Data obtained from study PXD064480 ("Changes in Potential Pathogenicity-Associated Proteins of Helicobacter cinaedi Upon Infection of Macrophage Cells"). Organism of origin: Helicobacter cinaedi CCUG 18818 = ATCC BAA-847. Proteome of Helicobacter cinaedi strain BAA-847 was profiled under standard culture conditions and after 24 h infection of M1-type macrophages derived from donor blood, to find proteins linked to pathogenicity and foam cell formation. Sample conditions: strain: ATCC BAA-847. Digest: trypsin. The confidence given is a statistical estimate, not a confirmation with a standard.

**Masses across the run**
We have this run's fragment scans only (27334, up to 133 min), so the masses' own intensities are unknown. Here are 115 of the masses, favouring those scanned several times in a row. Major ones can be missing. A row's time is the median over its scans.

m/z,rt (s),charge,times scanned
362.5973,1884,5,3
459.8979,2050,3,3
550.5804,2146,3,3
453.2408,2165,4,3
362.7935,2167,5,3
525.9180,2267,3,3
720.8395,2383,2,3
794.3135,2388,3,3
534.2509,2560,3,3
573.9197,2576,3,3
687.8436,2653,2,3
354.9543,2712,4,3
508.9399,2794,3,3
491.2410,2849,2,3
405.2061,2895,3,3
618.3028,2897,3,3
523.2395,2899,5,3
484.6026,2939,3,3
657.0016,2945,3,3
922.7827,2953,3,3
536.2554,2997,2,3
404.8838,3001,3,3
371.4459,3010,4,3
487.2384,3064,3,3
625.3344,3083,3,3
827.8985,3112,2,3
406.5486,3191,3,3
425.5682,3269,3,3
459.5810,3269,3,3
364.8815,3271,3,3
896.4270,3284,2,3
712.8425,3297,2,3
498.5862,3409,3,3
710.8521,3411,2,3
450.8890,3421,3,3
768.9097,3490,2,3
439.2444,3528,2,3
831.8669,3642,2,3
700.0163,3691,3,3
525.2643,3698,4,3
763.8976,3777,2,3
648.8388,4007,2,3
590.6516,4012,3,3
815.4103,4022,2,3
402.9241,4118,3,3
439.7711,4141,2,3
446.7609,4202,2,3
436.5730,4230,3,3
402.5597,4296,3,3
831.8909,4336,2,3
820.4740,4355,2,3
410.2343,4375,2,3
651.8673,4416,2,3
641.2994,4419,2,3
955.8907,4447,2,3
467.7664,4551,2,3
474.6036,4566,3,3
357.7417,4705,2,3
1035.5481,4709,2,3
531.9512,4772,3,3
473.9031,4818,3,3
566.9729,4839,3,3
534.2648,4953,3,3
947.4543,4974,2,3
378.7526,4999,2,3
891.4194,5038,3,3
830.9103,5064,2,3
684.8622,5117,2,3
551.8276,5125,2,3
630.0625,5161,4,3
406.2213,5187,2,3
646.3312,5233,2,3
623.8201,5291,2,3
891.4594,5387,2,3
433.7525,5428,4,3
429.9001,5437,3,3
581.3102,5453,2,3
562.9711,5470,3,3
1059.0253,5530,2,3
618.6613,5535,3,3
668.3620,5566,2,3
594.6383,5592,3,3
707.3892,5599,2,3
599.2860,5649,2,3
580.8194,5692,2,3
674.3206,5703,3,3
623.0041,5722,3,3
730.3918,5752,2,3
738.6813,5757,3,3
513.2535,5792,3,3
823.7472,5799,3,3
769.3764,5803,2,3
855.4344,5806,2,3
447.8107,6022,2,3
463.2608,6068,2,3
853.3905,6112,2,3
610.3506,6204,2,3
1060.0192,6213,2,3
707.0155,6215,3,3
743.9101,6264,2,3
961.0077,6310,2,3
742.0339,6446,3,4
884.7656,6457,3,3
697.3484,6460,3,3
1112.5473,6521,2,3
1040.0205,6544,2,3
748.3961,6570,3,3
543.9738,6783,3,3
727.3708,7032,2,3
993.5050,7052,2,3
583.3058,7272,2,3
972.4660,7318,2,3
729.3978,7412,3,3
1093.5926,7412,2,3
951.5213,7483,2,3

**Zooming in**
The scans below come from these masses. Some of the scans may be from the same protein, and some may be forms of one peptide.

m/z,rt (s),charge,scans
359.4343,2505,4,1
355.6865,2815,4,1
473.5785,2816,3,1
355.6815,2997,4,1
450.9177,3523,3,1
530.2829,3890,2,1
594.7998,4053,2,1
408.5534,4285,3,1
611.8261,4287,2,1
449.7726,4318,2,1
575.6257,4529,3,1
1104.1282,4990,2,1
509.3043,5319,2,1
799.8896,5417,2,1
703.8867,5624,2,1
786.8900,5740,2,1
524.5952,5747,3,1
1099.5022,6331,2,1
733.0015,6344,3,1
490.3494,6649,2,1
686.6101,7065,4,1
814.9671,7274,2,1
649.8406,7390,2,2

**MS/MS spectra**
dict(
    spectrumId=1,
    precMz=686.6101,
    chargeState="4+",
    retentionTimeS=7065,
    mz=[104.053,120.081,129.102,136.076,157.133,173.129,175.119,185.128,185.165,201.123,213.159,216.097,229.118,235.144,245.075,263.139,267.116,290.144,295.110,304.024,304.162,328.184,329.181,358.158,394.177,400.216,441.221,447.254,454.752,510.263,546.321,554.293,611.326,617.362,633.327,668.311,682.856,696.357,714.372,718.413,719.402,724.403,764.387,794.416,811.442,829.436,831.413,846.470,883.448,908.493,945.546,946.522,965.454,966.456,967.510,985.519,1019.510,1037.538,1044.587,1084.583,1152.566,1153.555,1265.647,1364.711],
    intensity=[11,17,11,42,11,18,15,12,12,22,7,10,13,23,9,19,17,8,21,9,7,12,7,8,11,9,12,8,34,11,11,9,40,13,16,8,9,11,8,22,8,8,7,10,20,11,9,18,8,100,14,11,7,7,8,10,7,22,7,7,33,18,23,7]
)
Putative IDs: {"IASQIGSGLTGVMYVLDEPSIGLHER selected as M+1": "near certain, 99%"}
Peak assignments:
Imm-M	104.053
Imm-Y	136.076
a2	157.133
int. SI-CO	173.129
y1	175.119
b2	185.128
int. VL-CO	185.165
int. SI	201.123
int. VL	213.159
int. SQ	216.097
int. LD	229.118
int. YV-CO	235.144
int. DE	245.075
int. YV	263.139
int. MY-CO	267.116
int. MY	295.110
y2	304.162
int. VLD	328.184
int. SQI	329.181
int. LDE	358.158
int. VMY	394.177
b4	400.216
y3	441.221
y8^2+	454.752
y9-H2O^2+	510.263
y5	611.326
y11^2+	633.327
y12^2+	682.856
b8-H2O	696.357
b8	714.372
y6	724.403
y13^2+	764.387
y7-NH3	794.416
y7	811.442
y8	908.493
b11-H2O	967.510
b11	985.519
y9-H2O	1019.510
y9	1037.538
b12	1084.583
y10	1152.566
y11	1265.647
y12	1364.711

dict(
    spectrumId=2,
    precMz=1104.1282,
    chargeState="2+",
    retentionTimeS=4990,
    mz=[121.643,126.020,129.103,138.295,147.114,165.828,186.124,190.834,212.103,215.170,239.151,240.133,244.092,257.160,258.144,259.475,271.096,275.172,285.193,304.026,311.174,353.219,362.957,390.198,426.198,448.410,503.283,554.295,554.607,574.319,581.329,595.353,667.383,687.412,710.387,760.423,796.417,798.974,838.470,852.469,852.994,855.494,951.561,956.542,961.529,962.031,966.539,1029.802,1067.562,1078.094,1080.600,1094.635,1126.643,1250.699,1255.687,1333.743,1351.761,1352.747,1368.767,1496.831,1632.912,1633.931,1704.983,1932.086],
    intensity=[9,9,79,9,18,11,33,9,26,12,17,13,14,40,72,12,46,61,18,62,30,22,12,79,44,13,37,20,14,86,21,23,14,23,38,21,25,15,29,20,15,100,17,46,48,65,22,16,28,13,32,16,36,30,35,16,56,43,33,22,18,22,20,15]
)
Putative IDs: {"VGKPNVDKIEGLTPAIAIDQK selected as M+1": "near certain, 99%"}
Peak assignments:
a2	129.103
y1	147.114
int. GK	186.124
int. PN	212.103
int. DQ	244.092
y2-H2O	257.160
y2-NH3	258.144
y2	275.172
b3	285.193
int. PNV	311.174
int. PAIA	353.219
y3	390.198
int. PNVD	426.198
y4	503.283
int. PNVDK	554.295
y5	574.319
int. PAIAID	581.329
b6	595.353
b13-H2O^2+	667.383
y6	687.412
b7	710.387
b15^2+	760.423
b8	838.470
y8	855.494
b9	951.561
y9	956.542
y18^2+	961.529
y18^2+ 13C	962.031
b19^2+	966.539
b10	1080.600
precursor-H2O^2+	1094.635
y11	1126.643
b12	1250.699
y12	1255.687
b13-H2O	1333.743
b13	1351.761
y13	1368.767
b16	1632.912
b19	1932.086

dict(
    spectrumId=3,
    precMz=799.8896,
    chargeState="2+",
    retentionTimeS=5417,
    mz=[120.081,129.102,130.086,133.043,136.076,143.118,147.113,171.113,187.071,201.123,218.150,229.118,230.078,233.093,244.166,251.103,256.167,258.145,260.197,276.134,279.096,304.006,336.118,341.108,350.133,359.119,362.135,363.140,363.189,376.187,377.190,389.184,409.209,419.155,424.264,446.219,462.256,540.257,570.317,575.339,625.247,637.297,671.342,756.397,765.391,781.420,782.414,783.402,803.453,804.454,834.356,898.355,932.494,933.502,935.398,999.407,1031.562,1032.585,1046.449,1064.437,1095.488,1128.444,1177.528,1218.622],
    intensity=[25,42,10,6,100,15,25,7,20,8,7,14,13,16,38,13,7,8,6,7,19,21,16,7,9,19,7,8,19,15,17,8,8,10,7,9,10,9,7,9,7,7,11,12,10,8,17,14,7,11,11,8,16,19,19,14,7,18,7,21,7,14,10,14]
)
Putative IDs: {"ESYGEVEVELVSEK selected as M+2": "near certain, 99%"}
Peak assignments:
y1-H2O	129.102
y1-NH3	130.086
Imm-Y	136.076
y1	147.113
y2-H2O	258.145
int. YGE	350.133
b3-H2O	362.135
y3	363.189
b4-H2O	419.155
y4	462.256
y5	575.339
y7	803.453
y7 13C	804.454
y8	932.494
y8 13C	933.502
y9	1031.562

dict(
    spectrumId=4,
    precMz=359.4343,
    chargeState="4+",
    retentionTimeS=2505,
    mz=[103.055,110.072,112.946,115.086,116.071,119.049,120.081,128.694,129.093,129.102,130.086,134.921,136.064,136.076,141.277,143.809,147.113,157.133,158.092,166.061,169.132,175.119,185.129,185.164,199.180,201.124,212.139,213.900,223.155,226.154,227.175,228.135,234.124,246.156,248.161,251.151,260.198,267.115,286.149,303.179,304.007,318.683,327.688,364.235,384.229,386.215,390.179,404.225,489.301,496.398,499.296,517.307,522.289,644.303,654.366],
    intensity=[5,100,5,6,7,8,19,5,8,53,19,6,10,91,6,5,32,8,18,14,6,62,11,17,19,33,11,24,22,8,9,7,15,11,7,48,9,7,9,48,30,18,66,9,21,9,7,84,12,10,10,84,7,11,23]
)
Putative IDs: {"M(+15.99)KNDYIHITGAR": "near certain, 99%"}
Peak assignments:
Imm-H	110.072
Imm-Y	136.076
y1-NH3	158.092
y1	175.119
b2-CH4SO	212.139
int. IH-CO	223.155
y2	246.156
int. IH	251.151
y3-NH3	286.149
y3	303.179
y6-H2O^2+	318.683
y6^2+	327.688
int. IHI	364.235
y7^2+	384.229
y4-H2O	386.215
b3	390.179
y4	404.225
y5-H2O	499.296
y5	517.307
y6	654.366

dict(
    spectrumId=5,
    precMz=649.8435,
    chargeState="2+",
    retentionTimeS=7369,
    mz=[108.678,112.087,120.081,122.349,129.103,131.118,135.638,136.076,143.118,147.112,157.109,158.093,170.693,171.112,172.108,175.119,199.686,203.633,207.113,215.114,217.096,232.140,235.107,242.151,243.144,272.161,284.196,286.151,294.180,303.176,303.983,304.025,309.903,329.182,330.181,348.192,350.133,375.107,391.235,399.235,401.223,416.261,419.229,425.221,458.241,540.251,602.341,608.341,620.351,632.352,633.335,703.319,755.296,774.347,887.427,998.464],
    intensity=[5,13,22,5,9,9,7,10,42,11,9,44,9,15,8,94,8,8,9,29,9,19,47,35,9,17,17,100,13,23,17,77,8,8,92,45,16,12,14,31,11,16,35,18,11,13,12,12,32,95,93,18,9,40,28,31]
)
Putative IDs: {"GILQIAYDMFK": "near certain, 99%"}
Peak assignments:
Imm-F	120.081
y1-H2O	129.103
Imm-Y	136.076
a2	143.118
y1	147.112
b2	171.112
b3	284.196
y2	294.180
y3	425.221
y4	540.251
y5	703.319
y6	774.347
y7	887.427
y8-NH3	998.464

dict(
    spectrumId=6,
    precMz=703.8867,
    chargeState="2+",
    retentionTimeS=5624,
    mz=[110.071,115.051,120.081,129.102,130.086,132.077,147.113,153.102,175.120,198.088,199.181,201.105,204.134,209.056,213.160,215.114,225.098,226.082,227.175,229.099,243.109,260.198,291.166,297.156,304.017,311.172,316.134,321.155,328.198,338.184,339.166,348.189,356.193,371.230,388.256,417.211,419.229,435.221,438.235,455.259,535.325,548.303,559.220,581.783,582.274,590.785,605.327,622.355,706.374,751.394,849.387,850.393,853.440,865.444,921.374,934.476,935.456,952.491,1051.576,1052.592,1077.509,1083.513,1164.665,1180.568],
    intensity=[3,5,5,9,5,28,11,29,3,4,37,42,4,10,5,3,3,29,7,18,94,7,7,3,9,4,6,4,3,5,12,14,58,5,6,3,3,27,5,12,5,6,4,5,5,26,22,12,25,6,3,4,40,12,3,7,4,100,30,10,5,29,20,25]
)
Putative IDs: {"NQLVVFTGLSGSGK": "near certain, 99%"}
Peak assignments:
Imm-F	120.081
y1-H2O	129.102
y1-NH3	130.086
y1	147.113
y2	204.134
int. LV	213.160
a2	215.114
b2-H2O	225.098
b2-NH3	226.082
b2	243.109
y3	291.166
a3	328.198
b3-H2O	338.184
b3-NH3	339.166
y4	348.189
b3	356.193
y5-H2O	417.211
int. FTGL	419.229
y5	435.221
b4-NH3	438.235
b4	455.259
y6	548.303
y7	605.327
y8	706.374
y9	853.440
y11	1051.576
y12	1164.665
Probable co-eluting peptide: LIPMSNESFQLK [z=2] - b2 227.175, y2 260.198, y3 388.256, y4 535.325, y5 622.355, y6 751.394, y7 865.444, y9 1083.513, y10 1180.568

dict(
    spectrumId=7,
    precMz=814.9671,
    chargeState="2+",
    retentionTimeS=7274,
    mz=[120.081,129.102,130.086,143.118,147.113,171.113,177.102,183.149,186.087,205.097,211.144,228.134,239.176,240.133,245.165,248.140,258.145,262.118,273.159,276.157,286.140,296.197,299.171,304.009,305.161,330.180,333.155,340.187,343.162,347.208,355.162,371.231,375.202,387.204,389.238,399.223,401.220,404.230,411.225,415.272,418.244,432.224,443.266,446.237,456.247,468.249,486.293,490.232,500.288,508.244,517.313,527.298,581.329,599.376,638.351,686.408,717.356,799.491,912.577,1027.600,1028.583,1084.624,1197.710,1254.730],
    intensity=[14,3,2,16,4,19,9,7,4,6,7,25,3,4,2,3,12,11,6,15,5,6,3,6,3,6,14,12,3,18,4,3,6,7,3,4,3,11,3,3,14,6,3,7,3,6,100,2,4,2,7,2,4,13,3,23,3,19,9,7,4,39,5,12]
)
Putative IDs: {"VAGFGIGDIISLPIEK": "near certain, 99%"}
Peak assignments:
Imm-F	120.081
y1-H2O	129.102
y1-NH3	130.086
a2	143.118
y1	147.113
b2	171.113
int. GF-CO	177.102
int. LP-CO	183.149
int. GF	205.097
int. LP	211.144
b3	228.134
y2-H2O	258.145
int. GFG	262.118
y2	276.157
int. IGD	286.140
int. AGFG	333.155
int. PIE	340.187
int. GIGD	343.162
a4	347.208
y3-H2O	371.231
b4	375.202
y3	389.238
int. IGDI	399.223
a5	404.230
b5	432.224
y4	486.293
b6-H2O	527.298
y5	599.376
y6	686.408
b8	717.356
y7	799.491
y8	912.577
y9	1027.600
y10	1084.624
y11	1197.710
y12	1254.730

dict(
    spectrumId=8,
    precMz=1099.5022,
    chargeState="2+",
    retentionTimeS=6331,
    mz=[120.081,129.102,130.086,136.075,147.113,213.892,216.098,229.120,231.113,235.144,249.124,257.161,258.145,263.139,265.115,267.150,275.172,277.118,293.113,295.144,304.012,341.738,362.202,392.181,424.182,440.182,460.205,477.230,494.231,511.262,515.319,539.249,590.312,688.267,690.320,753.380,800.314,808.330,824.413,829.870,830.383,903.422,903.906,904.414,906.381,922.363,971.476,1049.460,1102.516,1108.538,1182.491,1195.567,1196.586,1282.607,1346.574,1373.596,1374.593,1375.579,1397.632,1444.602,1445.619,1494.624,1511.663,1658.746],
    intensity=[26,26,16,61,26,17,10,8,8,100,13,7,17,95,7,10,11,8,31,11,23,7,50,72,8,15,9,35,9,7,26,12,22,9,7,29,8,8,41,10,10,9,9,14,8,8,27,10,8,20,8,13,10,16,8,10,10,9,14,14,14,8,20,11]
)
Putative IDs: {"VYEFFNDSSHFAYLDSQK selected as M+1": "near certain, 99%"}
Peak assignments:
Imm-F	120.081
y1-H2O	129.102
y1-NH3	130.086
Imm-Y	136.075
y1	147.113
int. SQ	216.098
int. LD	229.120
a2	235.144
int. EF-CO	249.124
y2-H2O	257.161
y2-NH3	258.145
b2	263.139
int. FF-CO	267.150
y2	275.172
int. EF	277.118
int. YE	293.113
int. FF	295.144
y3	362.202
b3	392.181
int. YEF	440.182
y4-NH3	460.205
y4	477.230
b4	539.249
y5	590.312
y12-H2O^2+	690.320
y6	753.380
y7	824.413
y14^2+	829.870
y15^2+	903.422
y8	971.476
y17^2+	1049.460
y9	1108.538
y10	1195.567
y11	1282.607
b11	1373.596
b11 13C	1374.593
y12	1397.632
b12	1444.602
y13	1511.663
y14	1658.746

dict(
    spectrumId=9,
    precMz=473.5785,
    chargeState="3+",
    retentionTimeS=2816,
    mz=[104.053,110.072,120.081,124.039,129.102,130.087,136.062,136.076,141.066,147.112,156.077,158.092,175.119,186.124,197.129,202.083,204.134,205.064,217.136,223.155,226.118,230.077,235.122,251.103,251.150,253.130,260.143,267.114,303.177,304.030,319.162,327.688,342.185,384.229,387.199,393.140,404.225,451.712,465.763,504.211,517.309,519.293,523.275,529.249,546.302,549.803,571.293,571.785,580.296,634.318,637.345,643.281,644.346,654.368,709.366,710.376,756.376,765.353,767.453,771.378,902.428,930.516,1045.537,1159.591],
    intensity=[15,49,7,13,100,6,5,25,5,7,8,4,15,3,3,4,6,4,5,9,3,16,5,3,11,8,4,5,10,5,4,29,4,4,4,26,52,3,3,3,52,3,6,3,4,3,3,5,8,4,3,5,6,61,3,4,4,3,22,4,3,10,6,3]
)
Against scan 4, the neutral mass is about 15.99 Da lighter. The peaks in common include that scan's y1, y3, y4, y5, y6, y6^2+ and y7^2+.
Putative IDs: {"MKNDYIHITGAR": "near certain, 99%"}
Peak assignments:
Imm-M	104.053
Imm-H	110.072
Imm-Y	136.076
y1-NH3	158.092
y1	175.119
int. ND-CO	202.083
int. IH-CO	223.155
int. ND	230.077
int. IH	251.150
b2	260.143
y3	303.177
y6^2+	327.688
y7^2+	384.229
y4-NH3	387.199
int. NDY	393.140
y4	404.225
b7^2+	451.712
y8^2+	465.763
y5	517.309
y9^2+	523.275
y10-H2O^2+	571.293
y10-NH3^2+	571.785
y10^2+	580.296
y6-NH3	637.345
y11^2+	644.346
y6	654.368
b6	765.353
y7	767.453
b7	902.428
y8	930.516
y9	1045.537
y10	1159.591

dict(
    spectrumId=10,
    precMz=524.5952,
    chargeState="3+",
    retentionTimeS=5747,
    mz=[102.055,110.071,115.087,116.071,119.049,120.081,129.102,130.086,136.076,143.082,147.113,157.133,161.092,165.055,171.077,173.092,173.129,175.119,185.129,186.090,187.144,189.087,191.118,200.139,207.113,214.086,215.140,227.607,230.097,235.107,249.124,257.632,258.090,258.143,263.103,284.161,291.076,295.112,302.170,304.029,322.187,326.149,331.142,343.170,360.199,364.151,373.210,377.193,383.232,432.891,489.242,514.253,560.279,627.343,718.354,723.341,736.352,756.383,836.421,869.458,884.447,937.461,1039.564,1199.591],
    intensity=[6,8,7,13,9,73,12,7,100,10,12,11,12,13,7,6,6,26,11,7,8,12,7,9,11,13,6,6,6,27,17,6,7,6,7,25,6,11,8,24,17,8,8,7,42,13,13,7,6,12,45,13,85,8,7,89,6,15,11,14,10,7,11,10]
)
Putative IDs: {"STLAFDTLYAEGQR": "near certain, 99%"}
Peak assignments:
Imm-E	102.055
Imm-F	120.081
Imm-Y	136.076
int. LA-CO	157.133
a2	161.092
b2-H2O	171.077
y1	175.119
int. LA	185.129
int. TL-CO	187.144
b2	189.087
int. YA-CO	207.113
int. TL	215.140
int. YA	235.107
int. FD	263.103
b3-H2O	284.161
b3	302.170
y3-NH3	343.170
y3	360.199
int. FDT	364.151
b4	373.210
y4	489.242
y5	560.279
y6	723.341
b7	736.352
y7	836.421

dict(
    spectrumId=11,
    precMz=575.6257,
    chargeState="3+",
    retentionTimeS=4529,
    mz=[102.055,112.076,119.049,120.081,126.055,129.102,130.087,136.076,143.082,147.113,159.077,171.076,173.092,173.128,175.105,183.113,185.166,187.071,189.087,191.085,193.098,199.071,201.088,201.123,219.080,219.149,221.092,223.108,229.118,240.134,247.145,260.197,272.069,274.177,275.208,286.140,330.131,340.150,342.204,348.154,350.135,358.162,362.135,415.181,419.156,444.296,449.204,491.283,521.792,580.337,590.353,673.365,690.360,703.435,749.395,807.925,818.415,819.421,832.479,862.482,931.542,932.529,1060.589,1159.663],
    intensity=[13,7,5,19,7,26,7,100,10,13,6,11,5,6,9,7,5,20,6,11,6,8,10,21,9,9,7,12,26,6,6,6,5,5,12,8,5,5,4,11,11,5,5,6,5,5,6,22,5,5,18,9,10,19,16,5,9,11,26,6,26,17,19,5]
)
Putative IDs: {"ESYGEVEVELVSEKK": "near certain, 99%"}
Peak assignments:
a1	102.055
y1-H2O	129.102
y1-NH3	130.087
Imm-Y	136.076
y1	147.113
int. GE-CO	159.077
int. GE	187.071
a2	189.087
int. YG-CO	193.098
b2-H2O	199.071
int. EV-CO	201.123
int. YG	221.092
int. EV	229.118
y2	275.208
int. GEV	286.140
int. EVE-H2O	340.150
int. VEL	342.204
int. YGE	350.135
int. EVE	358.162
b3-H2O	362.135
int. GEVE	415.181
b4-H2O	419.156
int. YGEV	449.204
y4	491.283
y9-H2O^2+	521.792
y10^2+	580.337
y5	590.353
y12^2+	673.365
y6	703.435
y7	832.479
y8	931.542
y9	1060.589
y10	1159.663

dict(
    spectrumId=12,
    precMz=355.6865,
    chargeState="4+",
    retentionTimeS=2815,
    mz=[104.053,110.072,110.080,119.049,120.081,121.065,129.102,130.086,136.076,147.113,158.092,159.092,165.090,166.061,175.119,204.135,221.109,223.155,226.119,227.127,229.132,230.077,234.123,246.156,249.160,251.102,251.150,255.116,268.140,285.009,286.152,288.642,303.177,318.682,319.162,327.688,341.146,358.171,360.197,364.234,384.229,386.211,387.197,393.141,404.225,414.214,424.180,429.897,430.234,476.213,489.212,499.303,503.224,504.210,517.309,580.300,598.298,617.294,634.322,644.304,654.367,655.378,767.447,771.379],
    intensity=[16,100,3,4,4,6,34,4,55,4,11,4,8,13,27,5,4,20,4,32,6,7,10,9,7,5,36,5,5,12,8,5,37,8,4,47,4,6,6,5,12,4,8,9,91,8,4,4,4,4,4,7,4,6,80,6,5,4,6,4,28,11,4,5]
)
Putative IDs: {"MKNDYIHITGAR selected as M+1": "near certain, 99%"}
Peak assignments:
Imm-M	104.053
Imm-H	110.072
Imm-Y	136.076
y1-NH3	158.092
y1	175.119
int. IH-CO	223.155
y2-NH3	229.132
int. ND	230.077
y2	246.156
int. IH	251.150
y3-NH3	286.152
y3	303.177
y6-H2O^2+	318.682
y6^2+	327.688
int. KND	358.171
int. IHI	364.234
y7^2+	384.229
y4-H2O	386.211
y10^3+	387.197
int. NDY	393.141
y4	404.225
int. YIH	414.214
y11^3+	429.897
y11^3+ 13C	430.234
b4	489.212
y5-H2O	499.303
y5	517.309
y10^2+	580.300
y6	654.367
y7	767.447

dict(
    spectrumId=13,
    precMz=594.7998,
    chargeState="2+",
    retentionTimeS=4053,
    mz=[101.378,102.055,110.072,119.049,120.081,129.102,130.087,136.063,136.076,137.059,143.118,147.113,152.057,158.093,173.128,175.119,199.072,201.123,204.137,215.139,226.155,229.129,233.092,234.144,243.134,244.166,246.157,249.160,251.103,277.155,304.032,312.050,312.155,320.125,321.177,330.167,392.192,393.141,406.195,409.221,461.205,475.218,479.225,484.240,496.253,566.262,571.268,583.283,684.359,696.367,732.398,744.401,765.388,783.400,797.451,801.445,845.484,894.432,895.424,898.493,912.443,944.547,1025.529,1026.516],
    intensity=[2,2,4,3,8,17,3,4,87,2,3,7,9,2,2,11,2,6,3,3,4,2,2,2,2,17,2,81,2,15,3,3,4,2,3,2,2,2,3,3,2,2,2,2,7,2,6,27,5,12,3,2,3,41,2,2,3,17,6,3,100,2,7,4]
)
Putative IDs: {"YIESLSSYAR": "near certain, 99%"}
Peak assignments:
Imm-E	102.055
Imm-Y	136.076
y1-NH3	158.093
int. SL-CO	173.128
y1	175.119
int. SL	201.123
int. IE-CO	215.139
y2-NH3	229.129
int. SY-H2O	233.092
int. IE	243.134
y2	246.157
a2	249.160
int. SY	251.103
b2	277.155
int. IES-H2O	312.155
int. IES	330.167
y3-NH3	392.192
b3	406.195
y3	409.221
b4-H2O	475.218
y4-NH3	479.225
y4	496.253
y5-NH3	566.262
y5	583.283
y6	696.367
y7-H2O	765.388
y7	783.400
y8-H2O	894.432
y8-NH3	895.424
y8	912.443
y9	1025.529
Probable co-eluting peptide: YNDLLSYSSK [z=2] - y1 147.113, y2 234.144, y3 321.177, b3 393.141, y4 484.240, y5 571.268, y6 684.359, y9 1026.516

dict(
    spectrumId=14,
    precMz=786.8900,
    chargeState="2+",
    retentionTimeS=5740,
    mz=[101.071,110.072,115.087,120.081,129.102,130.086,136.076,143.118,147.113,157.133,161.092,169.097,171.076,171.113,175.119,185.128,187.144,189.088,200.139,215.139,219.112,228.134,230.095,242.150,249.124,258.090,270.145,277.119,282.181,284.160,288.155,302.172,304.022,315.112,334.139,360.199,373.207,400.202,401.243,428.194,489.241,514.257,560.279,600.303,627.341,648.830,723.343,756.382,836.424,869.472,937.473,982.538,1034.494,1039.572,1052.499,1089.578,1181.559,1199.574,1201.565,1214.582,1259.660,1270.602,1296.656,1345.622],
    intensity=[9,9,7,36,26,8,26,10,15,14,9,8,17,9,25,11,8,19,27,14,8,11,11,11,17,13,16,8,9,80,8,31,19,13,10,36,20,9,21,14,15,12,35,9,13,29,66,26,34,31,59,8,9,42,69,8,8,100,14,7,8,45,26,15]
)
Putative IDs: {"STLAFDTLYAEGQR selected as M+1": "near certain, 99%"}
Peak assignments:
Imm-Q	101.071
Imm-F	120.081
Imm-Y	136.076
int. LA-CO	157.133
a2	161.092
b2-H2O	171.076
y1	175.119
int. LA	185.128
int. TL-CO	187.144
b2	189.088
int. TL	215.139
int. AF	219.112
b3-H2O	284.160
b3	302.172
int. AFD	334.139
y3	360.199
b4	373.207
y4	489.241
y5	560.279
y6	723.343
y7	836.424
y8	937.473
y9-H2O	1034.494
y9	1052.499
y10-H2O	1181.559
y10	1199.574
y11	1270.602

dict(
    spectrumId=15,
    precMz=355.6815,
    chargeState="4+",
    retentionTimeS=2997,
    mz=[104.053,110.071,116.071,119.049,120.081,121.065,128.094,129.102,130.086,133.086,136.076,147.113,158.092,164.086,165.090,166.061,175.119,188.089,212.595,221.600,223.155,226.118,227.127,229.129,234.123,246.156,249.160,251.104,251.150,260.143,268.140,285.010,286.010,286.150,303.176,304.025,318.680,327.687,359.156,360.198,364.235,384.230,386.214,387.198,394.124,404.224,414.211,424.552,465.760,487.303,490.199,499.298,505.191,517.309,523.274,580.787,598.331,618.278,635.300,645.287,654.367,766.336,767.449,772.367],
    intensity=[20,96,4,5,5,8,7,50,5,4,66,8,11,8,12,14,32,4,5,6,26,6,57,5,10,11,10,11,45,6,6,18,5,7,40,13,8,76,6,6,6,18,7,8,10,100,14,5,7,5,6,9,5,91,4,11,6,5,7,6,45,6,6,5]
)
Relative to scan 9, this peptide measures about 0.98 Da heavier. The peaks in common include scan 9's y4, y5, y6, y6^2+, y7, y7^2+, y8^2+ and y9^2+. Shifted by that mass, divided by the ion's charge: scan 9's b6 to 766.336, y10^2+ to 580.787.
Putative IDs: {"MKN(+0.98)DYIHITGAR": "near certain, 98%"}
Peak assignments:
Imm-M	104.053
Imm-H	110.071
Imm-Y	136.076
y1-NH3	158.092
y1	175.119
b3^2+	188.089
int. IH-CO	223.155
y2-NH3	229.129
y2	246.156
int. IH	251.150
b2	260.143
y3-NH3	286.150
y3	303.176
y6-H2O^2+	318.680
y6^2+	327.687
int. KN(+0.98)D	359.156
int. IHI	364.235
y7^2+	384.230
y4-H2O	386.214
y4-NH3	387.198
int. N(+0.98)DY	394.124
y4	404.224
int. YIH	414.211
y8^2+	465.760
b4	490.199
y5-H2O	499.298
y5	517.309
y9^2+	523.274
y10^2+	580.787
y6	654.367
b6	766.336
y7	767.449

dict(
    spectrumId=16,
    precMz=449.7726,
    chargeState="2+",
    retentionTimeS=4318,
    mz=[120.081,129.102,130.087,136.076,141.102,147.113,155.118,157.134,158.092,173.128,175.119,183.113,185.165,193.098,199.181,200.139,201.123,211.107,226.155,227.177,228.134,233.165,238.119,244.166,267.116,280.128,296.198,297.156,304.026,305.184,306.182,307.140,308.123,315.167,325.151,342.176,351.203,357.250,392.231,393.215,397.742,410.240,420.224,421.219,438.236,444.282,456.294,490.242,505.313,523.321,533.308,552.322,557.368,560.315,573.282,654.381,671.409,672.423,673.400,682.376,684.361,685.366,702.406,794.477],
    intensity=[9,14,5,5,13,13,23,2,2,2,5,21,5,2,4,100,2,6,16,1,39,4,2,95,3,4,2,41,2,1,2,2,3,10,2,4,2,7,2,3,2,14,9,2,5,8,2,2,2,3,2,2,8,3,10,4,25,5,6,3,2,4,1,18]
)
Putative IDs: {"NINLSIPK": "near certain, 99%"}
Peak assignments:
y1-H2O	129.102
y1-NH3	130.087
y1	147.113
int. LS-CO	173.128
int. LS-H2O	183.113
a2	200.139
int. LS	201.123
b2-NH3	211.107
y2-H2O	226.155
b2	228.134
y2	244.166
int. NLS-H2O	297.156
int. NLS	315.167
b3-NH3	325.151
b3	342.176
y3	357.250
b4-NH3	438.236
y4	444.282
y5	557.368
y6-NH3	654.381
y6	671.409

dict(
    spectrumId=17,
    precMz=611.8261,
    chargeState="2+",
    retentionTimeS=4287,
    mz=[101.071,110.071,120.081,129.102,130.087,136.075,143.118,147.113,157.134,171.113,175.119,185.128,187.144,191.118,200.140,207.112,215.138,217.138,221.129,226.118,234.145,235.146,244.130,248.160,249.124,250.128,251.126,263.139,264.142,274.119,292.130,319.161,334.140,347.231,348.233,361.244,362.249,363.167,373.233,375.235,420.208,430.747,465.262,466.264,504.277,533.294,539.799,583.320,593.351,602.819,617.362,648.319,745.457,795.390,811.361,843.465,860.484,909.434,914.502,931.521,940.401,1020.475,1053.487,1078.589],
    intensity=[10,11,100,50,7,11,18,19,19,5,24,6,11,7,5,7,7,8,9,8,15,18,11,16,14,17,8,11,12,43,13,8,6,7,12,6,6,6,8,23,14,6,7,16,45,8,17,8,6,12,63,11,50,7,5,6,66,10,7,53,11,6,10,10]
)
Putative IDs: {"GSFADKIESLR": "near certain, 99%"}
Peak assignments:
Imm-F	120.081
y1	175.119
int. DK	244.130
b3-H2O	274.119
b3	292.130
int. FAD	334.140
b4	363.167
y6^2+	373.233
y3	375.235
y7^2+	430.747
y8^2+	466.264
y4	504.277
y9^2+	539.799
y10^2+	583.320
precursor-H2O^2+	602.819
y5	617.362
y6	745.457
y7-NH3	843.465
y7	860.484
y8-NH3	914.502
y8	931.521
y9	1078.589

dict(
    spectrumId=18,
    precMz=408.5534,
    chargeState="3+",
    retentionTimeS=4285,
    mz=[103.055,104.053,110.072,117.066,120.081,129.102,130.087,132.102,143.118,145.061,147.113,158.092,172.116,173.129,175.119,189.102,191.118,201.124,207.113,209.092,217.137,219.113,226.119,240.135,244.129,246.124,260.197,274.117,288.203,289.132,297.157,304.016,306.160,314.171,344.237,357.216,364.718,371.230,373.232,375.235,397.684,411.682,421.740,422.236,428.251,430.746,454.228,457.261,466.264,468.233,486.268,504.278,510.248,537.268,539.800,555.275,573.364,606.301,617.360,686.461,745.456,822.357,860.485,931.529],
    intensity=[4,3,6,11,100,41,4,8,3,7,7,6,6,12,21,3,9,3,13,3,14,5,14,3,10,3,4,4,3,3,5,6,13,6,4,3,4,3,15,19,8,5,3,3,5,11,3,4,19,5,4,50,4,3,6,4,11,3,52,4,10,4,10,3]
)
Putative IDs: {"GSFADKIESLR selected as M+1": "near certain, 99%"}
Peak assignments:
a2	117.066
Imm-F	120.081
b2	145.061
y1-NH3	158.092
int. SL-CO	173.129
y1	175.119
int. FA-CO	191.118
int. SL	201.124
int. FA	219.113
y4-NH3^2+	244.129
b3-H2O	274.117
y2	288.203
int. DKI	357.216
y6-NH3^2+	364.718
int. KIE	371.230
y6^2+	373.232
y3	375.235
y7-H2O^2+	421.740
y7-NH3^2+	422.236
int. ADKI	428.251
y7^2+	430.746
y8-H2O^2+	457.261
y8^2+	466.264
y4-H2O	486.268
y4	504.278
y9^2+	539.800
y5	617.360
y6	745.456
y7	860.485
y8	931.529

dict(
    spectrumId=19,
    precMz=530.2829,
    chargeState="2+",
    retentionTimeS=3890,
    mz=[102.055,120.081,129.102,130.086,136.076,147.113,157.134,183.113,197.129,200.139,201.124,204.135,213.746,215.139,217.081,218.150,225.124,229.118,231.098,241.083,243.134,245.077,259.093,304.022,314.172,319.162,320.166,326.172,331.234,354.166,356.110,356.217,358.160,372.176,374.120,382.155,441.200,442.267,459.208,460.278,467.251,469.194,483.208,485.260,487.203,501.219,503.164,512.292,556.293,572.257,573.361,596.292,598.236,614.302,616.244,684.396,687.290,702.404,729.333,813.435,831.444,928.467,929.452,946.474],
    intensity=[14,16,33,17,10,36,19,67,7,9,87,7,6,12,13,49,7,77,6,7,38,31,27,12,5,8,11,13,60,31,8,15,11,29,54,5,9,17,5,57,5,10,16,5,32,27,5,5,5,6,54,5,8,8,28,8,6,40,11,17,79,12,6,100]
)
Putative IDs: {"LDEEIELAK": "near certain, 99%"}
Peak assignments:
Imm-E	102.055
y1-H2O	129.102
y1-NH3	130.086
y1	147.113
y2-H2O	200.139
a2	201.124
int. EI-CO	215.139
int. DE-CO	217.081
y2	218.150
int. EI-H2O	225.124
b2	229.118
int. EE-CO	231.098
int. EE-H2O	241.083
int. EI	243.134
int. DE	245.077
int. EE	259.093
int. ELA	314.172
y3	331.234
int. EEI-H2O	354.166
int. DEE-H2O	356.110
int. IEL	356.217
b3	358.160
int. EEI	372.176
int. DEE	374.120
y4-H2O	442.267
a4	459.208
y4	460.278
b4-H2O	469.194
int. EIEL	485.260
b4	487.203
int. EEIE	501.219
y5	573.361
y6-H2O	684.396
y6	702.404
b6	729.333
y7-H2O	813.435
y7	831.444
y8-H2O	928.467
y8-NH3	929.452
y8	946.474

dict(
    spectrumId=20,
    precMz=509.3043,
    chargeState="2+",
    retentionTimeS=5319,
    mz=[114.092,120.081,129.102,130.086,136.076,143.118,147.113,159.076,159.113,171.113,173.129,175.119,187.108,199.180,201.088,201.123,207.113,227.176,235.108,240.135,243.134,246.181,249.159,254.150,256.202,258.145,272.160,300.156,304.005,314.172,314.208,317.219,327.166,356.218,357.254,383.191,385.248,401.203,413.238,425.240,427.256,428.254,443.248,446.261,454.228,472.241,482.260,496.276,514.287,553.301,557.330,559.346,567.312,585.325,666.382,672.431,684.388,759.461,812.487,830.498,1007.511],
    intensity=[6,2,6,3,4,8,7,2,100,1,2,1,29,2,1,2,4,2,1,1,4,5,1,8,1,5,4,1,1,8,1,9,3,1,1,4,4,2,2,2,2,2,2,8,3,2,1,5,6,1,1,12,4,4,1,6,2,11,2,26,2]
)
Putative IDs: {"SVASIIEAVK selected as M+1": "very likely, 90%"}
Peak assignments:
y1-H2O	129.102
y1-NH3	130.086
int. VA-CO	143.118
y1	147.113
int. AS	159.076
a2	159.113
int. VA	171.113
int. SI-CO	173.129
b2	187.108
int. II-CO	199.180
int. EA	201.088
int. SI	201.123
int. II	227.176
b3-H2O	240.135
int. IE	243.134
y2	246.181
int. ASI-H2O	254.150
b3	258.145
int. ASI	272.160
int. EAV	300.156
int. IEA	314.172
int. SII	314.208
y3	317.219
b4-H2O	327.166
int. IIE	356.218
int. IEAV	413.238
int. IIEA	427.256
y4-H2O	428.254
int. SIIE	443.248
y4	446.261
y5	559.346
y6	672.431
y7	759.461
y8-H2O	812.487
y8	830.498

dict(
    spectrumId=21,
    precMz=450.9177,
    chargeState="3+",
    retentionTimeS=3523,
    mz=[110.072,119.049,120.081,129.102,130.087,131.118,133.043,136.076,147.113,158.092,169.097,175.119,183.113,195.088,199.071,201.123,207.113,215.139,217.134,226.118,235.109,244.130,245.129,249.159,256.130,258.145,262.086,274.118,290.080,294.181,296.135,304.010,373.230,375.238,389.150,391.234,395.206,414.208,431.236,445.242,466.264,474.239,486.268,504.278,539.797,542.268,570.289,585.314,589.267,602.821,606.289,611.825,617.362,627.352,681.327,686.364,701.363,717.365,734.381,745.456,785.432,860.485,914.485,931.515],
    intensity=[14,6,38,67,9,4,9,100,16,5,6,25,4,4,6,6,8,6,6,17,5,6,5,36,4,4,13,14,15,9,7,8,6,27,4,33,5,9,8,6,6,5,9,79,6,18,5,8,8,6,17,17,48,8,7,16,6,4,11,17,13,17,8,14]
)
Compared with scan 17, the neutral mass is about 128.09 Da heavier. Recurring here: that scan's y4, y5, y6, y6^2+, y7, y8, y8^2+ and y9^2+.
Putative IDs: {"KGSFADKIESLR": "near certain, 99%"}
Peak assignments:
Imm-F	120.081
y1-NH3	158.092
b2-NH3	169.097
y1	175.119
int. SL-H2O	183.113
int. SL	201.123
int. SF-CO	207.113
int. SF	235.109
y4-NH3^2+	244.130
b3-NH3	256.130
y6^2+	373.230
y3	375.238
precursor-NH3^3+	445.242
y8^2+	466.264
b5-NH3	474.239
y4-H2O	486.268
y4	504.278
y9^2+	539.797
b6-NH3	589.267
y11-H2O^2+	602.821
b6	606.289
y11^2+	611.825
y5	617.362
b7-NH3	717.365
b7	734.381
y6	745.456
y7	860.485
y8-NH3	914.485
y8	931.515
Probable co-eluting peptide: YLC(+57.02)EVTGHPFK [z=3] - y1 147.113, y2 294.181, y3 391.234, y5 585.314, y6 686.364, y7 785.432

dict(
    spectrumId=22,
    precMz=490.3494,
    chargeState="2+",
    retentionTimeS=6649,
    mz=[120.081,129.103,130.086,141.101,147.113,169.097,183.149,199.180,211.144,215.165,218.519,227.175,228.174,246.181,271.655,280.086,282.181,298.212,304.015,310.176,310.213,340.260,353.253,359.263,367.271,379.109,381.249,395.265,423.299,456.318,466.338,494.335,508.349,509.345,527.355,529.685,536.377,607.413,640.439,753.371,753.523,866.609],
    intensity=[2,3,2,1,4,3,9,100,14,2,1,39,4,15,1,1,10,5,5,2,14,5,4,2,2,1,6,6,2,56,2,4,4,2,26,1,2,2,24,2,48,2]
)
Putative IDs: {"LILLAPIVK": "near certain, 99%"}
Peak assignments:
y1-H2O	129.103
y1-NH3	130.086
int. AP-CO	141.101
y1	147.113
int. AP	169.097
int. PI-CO	183.149
a2	199.180
int. PI	211.144
b2	227.175
y2	246.181
int. LAP	282.181
int. LLA	298.212
int. PIV	310.213
b3	340.260
y3	359.263
int. APIV	381.249
int. LLAP	395.265
y4	456.318
y5	527.355
y6	640.439
y7	753.523
y8	866.609

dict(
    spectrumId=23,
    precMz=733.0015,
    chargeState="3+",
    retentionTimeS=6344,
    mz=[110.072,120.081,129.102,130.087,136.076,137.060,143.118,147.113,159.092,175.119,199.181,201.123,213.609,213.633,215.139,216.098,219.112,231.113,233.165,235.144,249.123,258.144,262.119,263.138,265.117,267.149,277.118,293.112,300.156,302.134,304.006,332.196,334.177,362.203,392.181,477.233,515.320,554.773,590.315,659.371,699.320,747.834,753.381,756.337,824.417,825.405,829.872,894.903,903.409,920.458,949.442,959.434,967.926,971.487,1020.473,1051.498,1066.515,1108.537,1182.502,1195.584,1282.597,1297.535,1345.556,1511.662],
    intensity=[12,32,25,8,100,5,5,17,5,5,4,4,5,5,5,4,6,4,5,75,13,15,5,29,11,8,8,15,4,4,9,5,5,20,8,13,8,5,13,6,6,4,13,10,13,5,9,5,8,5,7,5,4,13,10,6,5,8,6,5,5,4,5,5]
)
Putative IDs: {"VYEFFNDSSHFAYLDSQK": "near certain, 99%"}
Peak assignments:
Imm-H	110.072
Imm-F	120.081
y1-H2O	129.102
y1-NH3	130.087
Imm-Y	136.076
y1	147.113
int. SQ	216.098
int. FA	219.112
a2	235.144
int. EF-CO	249.123
y2-NH3	258.144
int. FN	262.119
b2	263.138
int. YE-CO	265.117
int. EF	277.118
int. YE	293.112
y3	362.203
b3	392.181
y4	477.233
y9^2+	554.773
y5	590.315
y12^2+	699.320
y13-NH3^2+	747.834
y6	753.381
y13^2+	756.337
y7	824.417
y14^2+	829.872
y15-NH3^2+	894.903
y15^2+	903.409
y16-NH3^2+	959.434
y16^2+	967.926
y8	971.487
y9	1108.537
y10	1195.584
y11	1282.597
y13	1511.662

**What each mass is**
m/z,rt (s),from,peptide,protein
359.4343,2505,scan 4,M(+15.99)KNDYIHITGAR,uvrA
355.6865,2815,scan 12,MKNDYIHITGAR selected as M+1,uvrA
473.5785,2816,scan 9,MKNDYIHITGAR,uvrA
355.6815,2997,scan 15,MKN(+0.98)DYIHITGAR,uvrA
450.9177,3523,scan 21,KGSFADKIESLR,uvrA
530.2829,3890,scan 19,LDEEIELAK,uvrA
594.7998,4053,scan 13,YIESLSSYAR,uvrA
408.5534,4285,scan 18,GSFADKIESLR selected as M+1,uvrA
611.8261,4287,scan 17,GSFADKIESLR,uvrA
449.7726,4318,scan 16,NINLSIPK,uvrA
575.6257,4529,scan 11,ESYGEVEVELVSEKK,uvrA
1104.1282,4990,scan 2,VGKPNVDKIEGLTPAIAIDQK selected as M+1,uvrA
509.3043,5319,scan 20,SVASIIEAVK selected as M+1,-
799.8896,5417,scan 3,ESYGEVEVELVSEK selected as M+2,uvrA
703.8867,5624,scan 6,NQLVVFTGLSGSGK,uvrA
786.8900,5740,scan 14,STLAFDTLYAEGQR selected as M+1,uvrA
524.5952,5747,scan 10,STLAFDTLYAEGQR,uvrA
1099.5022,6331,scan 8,VYEFFNDSSHFAYLDSQK selected as M+1,uvrA
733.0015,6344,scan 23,VYEFFNDSSHFAYLDSQK,uvrA
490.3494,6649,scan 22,LILLAPIVK,uvrA
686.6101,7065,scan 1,IASQIGSGLTGVMYVLDEPSIGLHER selected as M+1,uvrA
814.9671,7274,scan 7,VAGFGIGDIISLPIEK,uvrA
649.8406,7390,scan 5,GILQIAYDMFK,uvrA

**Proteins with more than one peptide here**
- Scans 1, 2, 3, 4, 5, 6, 7, 8, 9, 10, 11, 12, 13, 14, 15, 16, 17, 18, 19, 21, 22 and 23: 16 peptides of UvrABC system protein A (uvrA, A0AAI8MLP9). These scans cover residues 1-12, 18-53, 55-64, 70-90, 150-158, 161-172, 188-196, 229-243, 370-380, 411-444 and 489-514 of its 946 residues.